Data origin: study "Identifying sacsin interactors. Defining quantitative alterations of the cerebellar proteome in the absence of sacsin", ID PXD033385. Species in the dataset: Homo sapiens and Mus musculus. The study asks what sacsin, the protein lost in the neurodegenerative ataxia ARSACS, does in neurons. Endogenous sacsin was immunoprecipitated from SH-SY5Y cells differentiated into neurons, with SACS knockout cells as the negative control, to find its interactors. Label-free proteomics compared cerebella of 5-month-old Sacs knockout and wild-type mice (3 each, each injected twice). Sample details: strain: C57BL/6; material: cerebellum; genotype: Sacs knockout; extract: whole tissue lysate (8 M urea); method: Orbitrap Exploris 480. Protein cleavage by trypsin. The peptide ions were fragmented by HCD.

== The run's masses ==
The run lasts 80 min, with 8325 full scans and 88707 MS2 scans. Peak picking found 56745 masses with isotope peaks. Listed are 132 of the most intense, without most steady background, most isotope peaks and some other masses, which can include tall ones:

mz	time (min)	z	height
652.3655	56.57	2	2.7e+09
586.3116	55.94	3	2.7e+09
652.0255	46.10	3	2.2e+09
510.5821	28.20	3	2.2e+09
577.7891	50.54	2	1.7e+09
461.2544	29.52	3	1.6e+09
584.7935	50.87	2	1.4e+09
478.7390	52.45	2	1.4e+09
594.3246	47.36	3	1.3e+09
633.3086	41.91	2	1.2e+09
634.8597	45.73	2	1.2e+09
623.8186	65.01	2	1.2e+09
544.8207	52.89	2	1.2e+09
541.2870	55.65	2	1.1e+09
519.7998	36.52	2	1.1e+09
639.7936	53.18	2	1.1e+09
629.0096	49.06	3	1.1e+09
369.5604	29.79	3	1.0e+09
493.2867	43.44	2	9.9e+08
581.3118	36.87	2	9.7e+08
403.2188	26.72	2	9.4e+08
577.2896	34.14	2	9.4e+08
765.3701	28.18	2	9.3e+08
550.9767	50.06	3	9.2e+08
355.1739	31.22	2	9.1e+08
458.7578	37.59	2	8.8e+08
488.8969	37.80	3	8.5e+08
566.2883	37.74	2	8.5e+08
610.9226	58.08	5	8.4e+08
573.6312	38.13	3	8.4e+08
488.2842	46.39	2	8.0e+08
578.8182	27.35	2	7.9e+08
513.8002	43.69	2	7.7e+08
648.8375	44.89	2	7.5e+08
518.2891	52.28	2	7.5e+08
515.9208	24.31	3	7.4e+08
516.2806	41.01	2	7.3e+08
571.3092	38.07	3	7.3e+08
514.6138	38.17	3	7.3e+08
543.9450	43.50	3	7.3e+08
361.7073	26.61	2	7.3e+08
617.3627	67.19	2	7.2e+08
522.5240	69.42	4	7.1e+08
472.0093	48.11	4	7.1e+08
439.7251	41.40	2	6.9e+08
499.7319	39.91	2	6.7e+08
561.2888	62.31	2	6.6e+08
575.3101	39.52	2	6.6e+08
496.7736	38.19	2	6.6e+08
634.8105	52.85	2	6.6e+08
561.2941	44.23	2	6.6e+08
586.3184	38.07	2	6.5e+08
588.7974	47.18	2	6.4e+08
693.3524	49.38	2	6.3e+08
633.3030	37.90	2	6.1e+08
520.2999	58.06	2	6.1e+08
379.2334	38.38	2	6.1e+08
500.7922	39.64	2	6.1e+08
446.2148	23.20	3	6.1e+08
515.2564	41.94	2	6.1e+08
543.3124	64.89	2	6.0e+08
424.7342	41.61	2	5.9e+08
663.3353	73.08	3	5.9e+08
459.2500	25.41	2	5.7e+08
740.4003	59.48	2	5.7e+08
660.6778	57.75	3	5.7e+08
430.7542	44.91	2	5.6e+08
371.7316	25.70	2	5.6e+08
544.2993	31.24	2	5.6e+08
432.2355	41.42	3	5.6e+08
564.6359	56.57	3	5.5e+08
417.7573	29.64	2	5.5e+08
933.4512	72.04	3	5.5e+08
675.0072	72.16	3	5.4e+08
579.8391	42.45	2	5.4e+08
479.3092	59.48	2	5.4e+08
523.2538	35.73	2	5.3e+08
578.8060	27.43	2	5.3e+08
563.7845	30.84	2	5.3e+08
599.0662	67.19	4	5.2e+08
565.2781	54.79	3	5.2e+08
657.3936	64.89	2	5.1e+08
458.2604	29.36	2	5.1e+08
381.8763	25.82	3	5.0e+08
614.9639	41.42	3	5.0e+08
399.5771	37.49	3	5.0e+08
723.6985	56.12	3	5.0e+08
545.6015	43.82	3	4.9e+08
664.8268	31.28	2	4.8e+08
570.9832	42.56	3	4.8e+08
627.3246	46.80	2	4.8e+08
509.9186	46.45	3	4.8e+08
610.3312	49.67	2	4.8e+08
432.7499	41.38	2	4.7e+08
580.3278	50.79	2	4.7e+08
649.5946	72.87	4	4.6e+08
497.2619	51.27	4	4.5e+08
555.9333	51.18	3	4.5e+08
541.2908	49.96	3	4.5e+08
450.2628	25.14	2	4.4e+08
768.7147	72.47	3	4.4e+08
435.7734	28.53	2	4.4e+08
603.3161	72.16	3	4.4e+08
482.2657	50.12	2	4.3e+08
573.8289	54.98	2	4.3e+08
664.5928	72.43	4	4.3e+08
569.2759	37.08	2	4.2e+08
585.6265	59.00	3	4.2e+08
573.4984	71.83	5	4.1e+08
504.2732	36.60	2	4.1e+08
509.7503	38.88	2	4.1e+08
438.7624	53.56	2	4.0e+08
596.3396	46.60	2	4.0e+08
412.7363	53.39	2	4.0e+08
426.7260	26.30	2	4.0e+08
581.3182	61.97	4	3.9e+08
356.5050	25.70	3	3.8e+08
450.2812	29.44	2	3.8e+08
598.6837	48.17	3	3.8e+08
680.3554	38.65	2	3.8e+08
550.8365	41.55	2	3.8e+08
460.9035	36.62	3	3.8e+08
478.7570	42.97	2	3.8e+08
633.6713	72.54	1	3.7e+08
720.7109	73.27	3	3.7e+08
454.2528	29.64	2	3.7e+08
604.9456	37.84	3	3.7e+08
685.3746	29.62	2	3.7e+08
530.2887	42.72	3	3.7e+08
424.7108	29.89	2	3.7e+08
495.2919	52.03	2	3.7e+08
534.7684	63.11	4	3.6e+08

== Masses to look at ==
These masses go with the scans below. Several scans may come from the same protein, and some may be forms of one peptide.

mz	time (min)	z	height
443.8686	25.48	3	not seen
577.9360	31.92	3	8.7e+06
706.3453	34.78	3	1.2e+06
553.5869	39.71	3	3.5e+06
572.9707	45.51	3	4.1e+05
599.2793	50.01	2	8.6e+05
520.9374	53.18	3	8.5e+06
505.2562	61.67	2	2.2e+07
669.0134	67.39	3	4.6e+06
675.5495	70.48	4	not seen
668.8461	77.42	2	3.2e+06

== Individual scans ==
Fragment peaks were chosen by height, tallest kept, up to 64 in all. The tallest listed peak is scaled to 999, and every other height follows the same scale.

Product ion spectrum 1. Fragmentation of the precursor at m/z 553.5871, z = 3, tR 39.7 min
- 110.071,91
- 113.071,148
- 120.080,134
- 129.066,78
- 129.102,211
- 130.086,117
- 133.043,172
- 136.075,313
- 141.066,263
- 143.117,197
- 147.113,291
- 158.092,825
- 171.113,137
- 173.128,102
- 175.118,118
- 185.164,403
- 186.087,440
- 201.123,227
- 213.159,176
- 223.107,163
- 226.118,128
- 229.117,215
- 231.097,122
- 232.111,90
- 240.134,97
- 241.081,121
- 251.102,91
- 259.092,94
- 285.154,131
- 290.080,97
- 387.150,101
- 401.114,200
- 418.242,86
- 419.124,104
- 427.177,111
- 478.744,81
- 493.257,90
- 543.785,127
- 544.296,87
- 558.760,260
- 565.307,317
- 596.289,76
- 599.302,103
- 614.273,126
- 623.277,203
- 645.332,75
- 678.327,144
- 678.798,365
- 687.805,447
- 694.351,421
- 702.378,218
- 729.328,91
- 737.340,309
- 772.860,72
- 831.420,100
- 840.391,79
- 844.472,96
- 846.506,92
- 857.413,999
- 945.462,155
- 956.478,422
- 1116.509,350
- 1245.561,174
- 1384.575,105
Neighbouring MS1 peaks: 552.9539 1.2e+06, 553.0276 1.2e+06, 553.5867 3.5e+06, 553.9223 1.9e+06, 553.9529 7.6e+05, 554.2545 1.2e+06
Putative peptide: NAVEEC(cam)VYEFRDK
Conf.: secure, 99%
Protein: Heat shock protein 105 kDa (Hsph1, Q61699)
Peaks accounted for:
147.113 → y1+
418.242 → y3+
565.307 → y4+
694.351 → y5+
857.413 → y6+
956.478 → y7+
478.744 → y7++
1116.509 → y8+
558.760 → y8++
1245.561 → y9+
623.277 → y9++
687.805 → y10++
737.340 → y11++
772.860 → y12++
186.087 → b2+
285.154 → b3+
129.102 → y1-H2O+
130.086 → y1-NH3+
840.391 → y6-NH3+
614.273 → y9-H2O++
678.798 → y10-H2O++
158.092 → a2+
143.117 → internal AV-CO
171.113 → internal AV
201.123 → internal VE-CO
229.117 → internal VE
231.097 → internal EE-CO
241.081 → internal EE-H2O
259.092 → internal EE
290.080 → internal EC(cam)
401.114 → internal EEC(cam)-H2O
419.124 → internal EEC(cam)
120.080 → imm F
133.043 → imm C(cam)
136.075 → imm Y

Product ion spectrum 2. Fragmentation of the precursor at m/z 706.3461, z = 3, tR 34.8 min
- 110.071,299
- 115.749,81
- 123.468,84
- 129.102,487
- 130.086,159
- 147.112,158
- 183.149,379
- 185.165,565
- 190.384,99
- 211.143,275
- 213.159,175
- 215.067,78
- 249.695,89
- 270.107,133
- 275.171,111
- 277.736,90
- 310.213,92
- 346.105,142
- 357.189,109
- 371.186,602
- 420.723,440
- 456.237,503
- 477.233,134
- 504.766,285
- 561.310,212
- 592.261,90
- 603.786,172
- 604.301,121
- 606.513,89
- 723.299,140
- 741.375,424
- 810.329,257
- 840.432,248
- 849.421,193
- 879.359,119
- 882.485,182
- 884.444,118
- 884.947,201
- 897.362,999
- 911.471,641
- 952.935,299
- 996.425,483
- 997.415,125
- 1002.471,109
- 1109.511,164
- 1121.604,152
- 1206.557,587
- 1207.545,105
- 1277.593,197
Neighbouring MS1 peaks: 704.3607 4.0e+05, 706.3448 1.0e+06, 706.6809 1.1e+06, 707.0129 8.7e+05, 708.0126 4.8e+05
Putative peptide: KFAQEHVAPLVSSMDENSK
Conf.: secure, 99%
Protein: Short/branched chain specific acyl-CoA dehydrogenase, mitochondrial (Acadsb, Q9DBL1)
Peaks accounted for:
147.112 → y1+
477.233 → y4+
592.261 → y5+
723.299 → y6+
810.329 → y7+
897.362 → y8+
996.425 → y9+
1109.511 → y10+
1206.557 → y11+
603.786 → y11++
1277.593 → y12+
604.301 → b5+
741.375 → b6+
371.186 → b6++
840.432 → b7+
420.723 → b7++
911.471 → b8+
456.237 → b8++
504.766 → b9++
1121.604 → b10+
561.310 → b10++
129.102 → y1-H2O+
130.086 → y1-NH3+
879.359 → y8-H2O+
183.149 → internal PL-CO
185.165 → internal LV-CO
211.143 → internal PL
213.159 → internal LV
310.213 → internal PLV
110.071 → imm H

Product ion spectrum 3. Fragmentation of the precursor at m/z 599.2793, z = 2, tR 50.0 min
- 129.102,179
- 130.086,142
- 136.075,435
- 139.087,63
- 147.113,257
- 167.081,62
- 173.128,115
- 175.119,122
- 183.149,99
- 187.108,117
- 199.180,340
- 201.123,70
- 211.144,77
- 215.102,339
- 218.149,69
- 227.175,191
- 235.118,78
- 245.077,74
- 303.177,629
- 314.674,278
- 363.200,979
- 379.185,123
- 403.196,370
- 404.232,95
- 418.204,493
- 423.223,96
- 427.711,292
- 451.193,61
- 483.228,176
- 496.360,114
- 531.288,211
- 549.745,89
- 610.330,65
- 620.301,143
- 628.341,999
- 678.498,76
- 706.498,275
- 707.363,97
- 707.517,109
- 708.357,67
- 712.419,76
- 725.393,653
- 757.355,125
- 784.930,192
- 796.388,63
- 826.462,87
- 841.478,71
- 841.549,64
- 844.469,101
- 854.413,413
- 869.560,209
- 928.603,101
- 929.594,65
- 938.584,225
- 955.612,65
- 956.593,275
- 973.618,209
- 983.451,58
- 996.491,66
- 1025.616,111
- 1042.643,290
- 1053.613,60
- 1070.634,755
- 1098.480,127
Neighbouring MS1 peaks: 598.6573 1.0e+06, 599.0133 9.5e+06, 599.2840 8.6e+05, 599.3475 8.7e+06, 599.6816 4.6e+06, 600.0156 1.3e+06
Putative peptide: VDEPHTDWAK
Conf.: secure, 99%
Protein: Synapsin-2 (Syn2, Q64332)
Peaks accounted for:
147.113 → y1+
218.149 → y2+
404.232 → y3+
620.301 → y5+
757.355 → y6+
379.185 → y6++
854.413 → y7+
427.711 → y7++
983.451 → y8+
1098.480 → y9+
549.745 → y9++
215.102 → b2+
129.102 → y1-H2O+
130.086 → y1-NH3+
201.123 → y2-NH3+
483.228 → y8-H2O++
187.108 → a2+
451.193 → internal PHTD

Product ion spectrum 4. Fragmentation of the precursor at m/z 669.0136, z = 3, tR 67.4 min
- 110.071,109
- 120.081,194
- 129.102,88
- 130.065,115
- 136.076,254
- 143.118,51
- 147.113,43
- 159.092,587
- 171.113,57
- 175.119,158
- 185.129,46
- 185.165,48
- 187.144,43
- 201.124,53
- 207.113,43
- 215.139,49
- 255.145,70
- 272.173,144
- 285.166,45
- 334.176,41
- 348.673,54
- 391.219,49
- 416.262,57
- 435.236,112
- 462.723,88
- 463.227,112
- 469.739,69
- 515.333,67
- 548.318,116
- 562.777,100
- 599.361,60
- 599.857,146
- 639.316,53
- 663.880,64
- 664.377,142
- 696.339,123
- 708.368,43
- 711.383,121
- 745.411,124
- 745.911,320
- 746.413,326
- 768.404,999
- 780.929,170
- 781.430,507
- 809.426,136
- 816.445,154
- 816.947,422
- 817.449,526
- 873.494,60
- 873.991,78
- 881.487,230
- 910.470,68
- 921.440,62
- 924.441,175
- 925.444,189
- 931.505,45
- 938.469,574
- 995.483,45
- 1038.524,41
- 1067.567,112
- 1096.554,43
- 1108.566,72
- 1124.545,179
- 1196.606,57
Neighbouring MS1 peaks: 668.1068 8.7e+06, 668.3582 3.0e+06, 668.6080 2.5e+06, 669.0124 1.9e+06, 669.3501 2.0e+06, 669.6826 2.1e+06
Putative peptide: QRPEQGLEWIGYIYPR
Conf.: secure, 99%
Protein: Immunoglobulin heavy variable 1-78 (Ighv1-78, A0A0G2JGN3)
Peaks accounted for:
175.119 → y1+
272.173 → y2+
435.236 → y3+
548.318 → y4+
711.383 → y5+
768.404 → y6+
881.487 → y7+
1067.567 → y8+
1196.606 → y9+
285.166 → b2+
639.316 → b5+
696.339 → b6+
348.673 → b6++
809.426 → b7+
938.469 → b8+
469.739 → b8++
1124.545 → b9+
562.777 → b9++
255.145 → y2-NH3+
921.440 → b8-NH3+
781.430 → a7+
910.470 → a8+
1096.554 → a9+
143.118 → internal GL-CO
171.113 → internal GL
334.176 → internal IGY
136.076 → imm Y
159.092 → imm W
Probably co-isolated: KHEAIETDIAAYEERVQAVVAVAR, charge 4, m/z 667.86; its peaks: y4+ 416.262, y5+ 515.333, b6+ 708.368, b8+ 924.441, b10+ 1108.566

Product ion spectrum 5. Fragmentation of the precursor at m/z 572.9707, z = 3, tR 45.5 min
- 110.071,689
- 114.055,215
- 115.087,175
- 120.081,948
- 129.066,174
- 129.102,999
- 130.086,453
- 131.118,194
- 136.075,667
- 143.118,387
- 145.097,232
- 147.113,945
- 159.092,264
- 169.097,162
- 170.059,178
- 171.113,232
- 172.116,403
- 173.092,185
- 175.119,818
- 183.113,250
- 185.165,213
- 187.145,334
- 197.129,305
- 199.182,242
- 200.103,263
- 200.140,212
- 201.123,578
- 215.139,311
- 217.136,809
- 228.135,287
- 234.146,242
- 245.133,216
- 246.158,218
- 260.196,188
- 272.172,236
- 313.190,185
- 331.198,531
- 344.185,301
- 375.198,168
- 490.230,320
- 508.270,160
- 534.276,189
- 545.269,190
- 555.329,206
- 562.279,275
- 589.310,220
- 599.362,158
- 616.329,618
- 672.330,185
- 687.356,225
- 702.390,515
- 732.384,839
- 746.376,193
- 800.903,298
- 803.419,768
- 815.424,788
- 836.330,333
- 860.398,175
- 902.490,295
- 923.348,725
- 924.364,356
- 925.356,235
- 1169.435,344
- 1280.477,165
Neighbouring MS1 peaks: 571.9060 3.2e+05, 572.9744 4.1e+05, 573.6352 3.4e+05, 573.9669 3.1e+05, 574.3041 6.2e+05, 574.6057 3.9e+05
Putative peptide: RSVMAAAQVAGLNC(cam)LR
Conf.: probable, 90%
Protein: Heat shock 70 kDa protein 4L (Hspa4l, P48722)
Peaks accounted for:
175.119 → y1+
562.279 → y4+
732.384 → y6+
803.419 → y7+
902.490 → y8+
616.329 → b6+
687.356 → b7+
344.185 → b7++
815.424 → b8+
228.135 → internal VAG

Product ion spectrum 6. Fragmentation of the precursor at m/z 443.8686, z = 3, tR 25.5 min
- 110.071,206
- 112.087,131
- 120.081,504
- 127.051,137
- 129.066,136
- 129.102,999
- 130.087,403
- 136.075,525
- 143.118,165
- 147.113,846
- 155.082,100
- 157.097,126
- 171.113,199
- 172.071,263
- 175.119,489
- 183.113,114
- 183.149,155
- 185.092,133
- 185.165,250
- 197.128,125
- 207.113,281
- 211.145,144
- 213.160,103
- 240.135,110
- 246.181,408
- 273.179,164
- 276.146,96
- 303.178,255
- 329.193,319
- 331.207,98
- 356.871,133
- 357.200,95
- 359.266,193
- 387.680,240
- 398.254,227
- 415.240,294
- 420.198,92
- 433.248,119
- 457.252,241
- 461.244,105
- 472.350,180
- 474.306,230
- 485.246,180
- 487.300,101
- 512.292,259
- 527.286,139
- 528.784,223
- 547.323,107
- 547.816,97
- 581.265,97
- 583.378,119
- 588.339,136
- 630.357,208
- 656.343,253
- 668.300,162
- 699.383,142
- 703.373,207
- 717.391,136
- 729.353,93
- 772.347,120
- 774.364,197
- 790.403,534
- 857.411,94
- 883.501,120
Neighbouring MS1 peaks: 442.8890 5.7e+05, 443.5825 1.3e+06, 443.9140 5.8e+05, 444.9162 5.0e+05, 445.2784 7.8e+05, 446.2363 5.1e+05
Putative peptide: no reliable match

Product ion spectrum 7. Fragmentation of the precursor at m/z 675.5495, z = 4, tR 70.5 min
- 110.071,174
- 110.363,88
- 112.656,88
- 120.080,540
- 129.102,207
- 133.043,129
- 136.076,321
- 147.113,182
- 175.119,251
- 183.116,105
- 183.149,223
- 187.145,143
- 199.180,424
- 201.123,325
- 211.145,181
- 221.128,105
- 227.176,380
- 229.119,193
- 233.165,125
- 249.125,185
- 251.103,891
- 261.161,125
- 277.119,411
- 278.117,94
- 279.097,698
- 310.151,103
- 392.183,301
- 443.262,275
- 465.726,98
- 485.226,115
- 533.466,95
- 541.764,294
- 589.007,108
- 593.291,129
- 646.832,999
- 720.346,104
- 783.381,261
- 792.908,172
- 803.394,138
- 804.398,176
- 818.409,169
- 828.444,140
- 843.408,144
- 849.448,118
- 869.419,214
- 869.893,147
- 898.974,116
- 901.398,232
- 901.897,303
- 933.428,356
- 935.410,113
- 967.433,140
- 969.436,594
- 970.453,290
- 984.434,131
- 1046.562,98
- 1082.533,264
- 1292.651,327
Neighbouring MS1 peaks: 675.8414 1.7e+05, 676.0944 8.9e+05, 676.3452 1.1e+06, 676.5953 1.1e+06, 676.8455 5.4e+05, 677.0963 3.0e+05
Putative peptide: DYIFEVMDC(cam)SM(ox)PLIGEHQVEDR
Conf.: probable, 85%
Close rivals: something unlisted (outside chance, 15%)
Protein: Synapsin-2 (Syn2, Q64332)
Peaks accounted for:
175.119 → y1+
783.381 → y6+
969.436 → y8+
485.226 → y8++
1082.533 → y9+
541.764 → y9++
1292.651 → y11+
646.832 → y11++
720.346 → y12++
901.398 → y15++
279.097 → b2+
392.183 → b3+
251.103 → a2+
183.149 → internal PL-CO
199.180 → internal LI-CO
201.123 → internal EV-CO
211.145 → internal PL
227.176 → internal LI
229.119 → internal EV
233.165 → internal IF-CO
249.125 → internal FE-CO
261.161 → internal IF
277.119 → internal FE
110.071 → imm H
120.080 → imm F
133.043 → imm C(cam)
136.076 → imm Y
901.897 → y15++ isotope

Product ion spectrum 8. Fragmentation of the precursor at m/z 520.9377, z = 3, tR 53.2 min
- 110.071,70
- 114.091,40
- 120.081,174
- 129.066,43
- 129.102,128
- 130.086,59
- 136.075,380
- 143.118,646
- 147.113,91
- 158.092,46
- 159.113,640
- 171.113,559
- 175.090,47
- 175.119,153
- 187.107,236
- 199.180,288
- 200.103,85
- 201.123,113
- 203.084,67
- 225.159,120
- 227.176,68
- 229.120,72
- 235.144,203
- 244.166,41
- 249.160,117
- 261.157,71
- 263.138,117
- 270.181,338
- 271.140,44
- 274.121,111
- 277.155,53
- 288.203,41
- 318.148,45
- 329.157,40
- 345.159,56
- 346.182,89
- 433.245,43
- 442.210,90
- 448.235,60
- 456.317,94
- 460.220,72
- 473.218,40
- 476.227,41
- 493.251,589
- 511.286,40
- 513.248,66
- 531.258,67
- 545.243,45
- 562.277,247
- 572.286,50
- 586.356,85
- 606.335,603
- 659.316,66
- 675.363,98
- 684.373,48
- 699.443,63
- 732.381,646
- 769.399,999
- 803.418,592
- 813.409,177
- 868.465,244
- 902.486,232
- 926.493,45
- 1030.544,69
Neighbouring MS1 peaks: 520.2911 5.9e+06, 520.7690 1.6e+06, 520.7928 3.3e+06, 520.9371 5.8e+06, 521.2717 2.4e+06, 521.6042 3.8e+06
Compared with scan 5, the neutral mass is about 156.10 Da lighter. Shared peaks include that scan's y1+, y4+, y6+, y7+ and y8+. Moved by the same mass: that scan's b6+ to 460.220 (b5+ here), b7+ to 531.258 (b6+ here), b8+ to 659.316 (b7+ here).
Putative peptide: SVMAAAQVAGLNC(cam)LR
Conf.: secure, 99%
Protein: Heat shock 70 kDa protein 4L (Hspa4l, P48722)
Peaks accounted for:
175.119 → y1+
288.203 → y2+
448.235 → y3+
562.277 → y4+
675.363 → y5+
732.381 → y6+
803.418 → y7+
902.486 → y8+
1030.544 → y9+
187.107 → b2+
318.148 → b3+
460.220 → b5+
531.258 → b6+
659.316 → b7+
158.092 → y1-NH3+
442.210 → b5-H2O+
513.248 → b6-H2O+
159.113 → a2+
271.140 → internal AAQ
274.121 → internal MAA
345.159 → internal MAAA

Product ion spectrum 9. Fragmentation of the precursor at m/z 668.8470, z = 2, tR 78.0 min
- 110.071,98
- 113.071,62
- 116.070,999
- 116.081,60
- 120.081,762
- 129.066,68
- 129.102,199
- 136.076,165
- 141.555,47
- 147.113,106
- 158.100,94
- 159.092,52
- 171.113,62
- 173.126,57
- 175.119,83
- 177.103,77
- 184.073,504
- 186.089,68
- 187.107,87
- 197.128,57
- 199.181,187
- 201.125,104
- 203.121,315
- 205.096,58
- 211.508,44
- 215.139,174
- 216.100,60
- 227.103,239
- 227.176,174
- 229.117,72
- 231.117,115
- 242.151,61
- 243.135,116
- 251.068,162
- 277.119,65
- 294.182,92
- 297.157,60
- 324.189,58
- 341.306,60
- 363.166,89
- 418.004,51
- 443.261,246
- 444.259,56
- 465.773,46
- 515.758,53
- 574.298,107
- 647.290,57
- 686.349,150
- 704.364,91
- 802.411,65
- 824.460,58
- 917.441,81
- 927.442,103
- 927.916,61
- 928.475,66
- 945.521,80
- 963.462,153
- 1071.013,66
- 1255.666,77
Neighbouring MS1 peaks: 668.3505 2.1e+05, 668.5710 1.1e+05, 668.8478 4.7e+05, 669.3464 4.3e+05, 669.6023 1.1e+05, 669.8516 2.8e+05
Putative peptide: unidentified

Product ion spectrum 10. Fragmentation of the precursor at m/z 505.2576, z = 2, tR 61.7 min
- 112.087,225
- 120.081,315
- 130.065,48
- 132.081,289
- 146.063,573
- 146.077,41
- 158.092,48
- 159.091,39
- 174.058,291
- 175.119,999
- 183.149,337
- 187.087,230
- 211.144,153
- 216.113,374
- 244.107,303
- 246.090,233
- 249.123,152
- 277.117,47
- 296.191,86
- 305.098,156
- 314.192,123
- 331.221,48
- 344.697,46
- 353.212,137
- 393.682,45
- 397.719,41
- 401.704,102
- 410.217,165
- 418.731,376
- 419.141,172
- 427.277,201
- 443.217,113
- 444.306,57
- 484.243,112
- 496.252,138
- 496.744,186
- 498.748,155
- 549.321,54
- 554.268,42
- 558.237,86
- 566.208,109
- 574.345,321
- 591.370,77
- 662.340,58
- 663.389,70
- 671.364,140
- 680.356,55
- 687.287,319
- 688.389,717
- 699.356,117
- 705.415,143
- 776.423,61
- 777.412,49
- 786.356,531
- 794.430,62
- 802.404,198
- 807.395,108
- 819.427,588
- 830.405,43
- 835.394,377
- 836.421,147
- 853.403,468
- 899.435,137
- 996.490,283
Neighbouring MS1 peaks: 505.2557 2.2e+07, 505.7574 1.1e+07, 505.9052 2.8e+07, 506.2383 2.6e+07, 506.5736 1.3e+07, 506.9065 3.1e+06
Putative peptide: (ac)-MMNFLRR
Conf.: secure, 99%
Protein: Synapsin-2 (Syn2, Q64332)
Peaks accounted for:
175.119 → y1+
331.221 → y2+
444.306 → y3+
591.370 → y4+
296.191 → y4++
705.415 → y5+
353.212 → y5++
418.731 → y6++
174.058 → b1+
305.098 → b2+
419.141 → b3+
566.208 → b4+
835.394 → b6+
158.092 → y1-NH3+
314.192 → y2-NH3+
427.277 → y3-NH3+
574.345 → y4-NH3+
688.389 → y5-NH3+
344.697 → y5-NH3++
819.427 → y6-NH3+
410.217 → y6-NH3++
146.063 → a1+
807.395 → a6+
496.252 → precursor-H2O++
496.744 → precursor-NH3++
246.090 → internal MN
112.087 → imm R-NH3
120.081 → imm F
Probably co-isolated: GWFEPIVEDMHR, charge 3, m/z 505.91; its peaks: b2+ 244.107, y3+ 443.217, y5+ 687.287, y6+ 786.356, y7+ 899.435, y8+ 996.490

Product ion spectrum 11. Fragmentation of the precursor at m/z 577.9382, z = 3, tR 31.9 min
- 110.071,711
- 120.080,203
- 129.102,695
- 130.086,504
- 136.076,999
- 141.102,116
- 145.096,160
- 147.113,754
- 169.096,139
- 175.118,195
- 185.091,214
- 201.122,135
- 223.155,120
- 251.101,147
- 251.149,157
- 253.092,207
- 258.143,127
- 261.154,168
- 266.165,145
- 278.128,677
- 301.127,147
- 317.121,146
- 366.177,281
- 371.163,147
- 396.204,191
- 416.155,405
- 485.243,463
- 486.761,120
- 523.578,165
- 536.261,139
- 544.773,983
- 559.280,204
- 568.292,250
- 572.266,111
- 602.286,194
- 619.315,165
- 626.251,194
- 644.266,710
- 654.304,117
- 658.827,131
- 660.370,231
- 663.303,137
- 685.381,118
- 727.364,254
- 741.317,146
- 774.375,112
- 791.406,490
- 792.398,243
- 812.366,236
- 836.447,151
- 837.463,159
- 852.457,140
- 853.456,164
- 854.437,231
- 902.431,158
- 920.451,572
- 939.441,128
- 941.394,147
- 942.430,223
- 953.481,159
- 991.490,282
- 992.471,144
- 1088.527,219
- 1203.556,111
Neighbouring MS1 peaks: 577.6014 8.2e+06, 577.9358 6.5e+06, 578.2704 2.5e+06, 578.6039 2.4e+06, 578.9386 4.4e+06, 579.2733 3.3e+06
Putative peptide: YDHLDPAEMERVEK
Conf.: secure, 99%
Protein: Heat shock 70 kDa protein 4L (Hspa4l, P48722)
Peaks accounted for:
147.113 → y1+
266.165 → y4++
660.370 → y5+
791.406 → y6+
396.204 → y6++
920.451 → y7+
991.490 → y8+
1088.527 → y9+
544.773 → y9++
1203.556 → y10+
602.286 → y10++
658.827 → y11++
727.364 → y12++
485.243 → y12+++
416.155 → b3+
644.266 → b5+
741.317 → b6+
371.163 → b6++
812.366 → b7+
941.394 → b8+
129.102 → y1-H2O+
130.086 → y1-NH3+
258.143 → y2-H2O+
774.375 → y6-NH3+
902.431 → y7-H2O+
536.261 → y9-NH3++
626.251 → b5-H2O+
251.101 → a2+
572.266 → precursor-NH3+++
141.102 → internal PA-CO
169.096 → internal PA
223.155 → internal HL-CO
251.149 → internal HL
253.092 → internal DH
366.177 → internal DHL
110.071 → imm H
136.076 → imm Y

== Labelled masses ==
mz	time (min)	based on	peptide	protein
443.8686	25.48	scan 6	unassigned	-
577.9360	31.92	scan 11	YDHLDPAEMERVEK	Hspa4l
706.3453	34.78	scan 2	KFAQEHVAPLVSSMDENSK	Acadsb
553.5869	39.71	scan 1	NAVEEC(cam)VYEFRDK	Hsph1
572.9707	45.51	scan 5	RSVMAAAQVAGLNC(cam)LR	Hspa4l
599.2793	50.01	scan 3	VDEPHTDWAK	Syn2
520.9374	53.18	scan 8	SVMAAAQVAGLNC(cam)LR	Hspa4l
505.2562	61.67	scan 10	(ac)-MMNFLRR	Syn2
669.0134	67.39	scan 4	QRPEQGLEWIGYIYPR	Ighv1-78
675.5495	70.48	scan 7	DYIFEVMDC(cam)SM(ox)PLIGEHQVEDR	Syn2
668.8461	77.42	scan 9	unassigned	-

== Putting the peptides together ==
- Scans 3, 7 and 10: 3 peptides of Synapsin-2 (Syn2, Q64332). These scans cover residues 1-7, 120-129 and 383-404 of its 586 residues.
- Scans 5, 8 and 11: 3 peptides of Heat shock 70 kDa protein 4L (Hspa4l, P48722). These scans cover residues 154-169 and 726-739 of its 838 residues.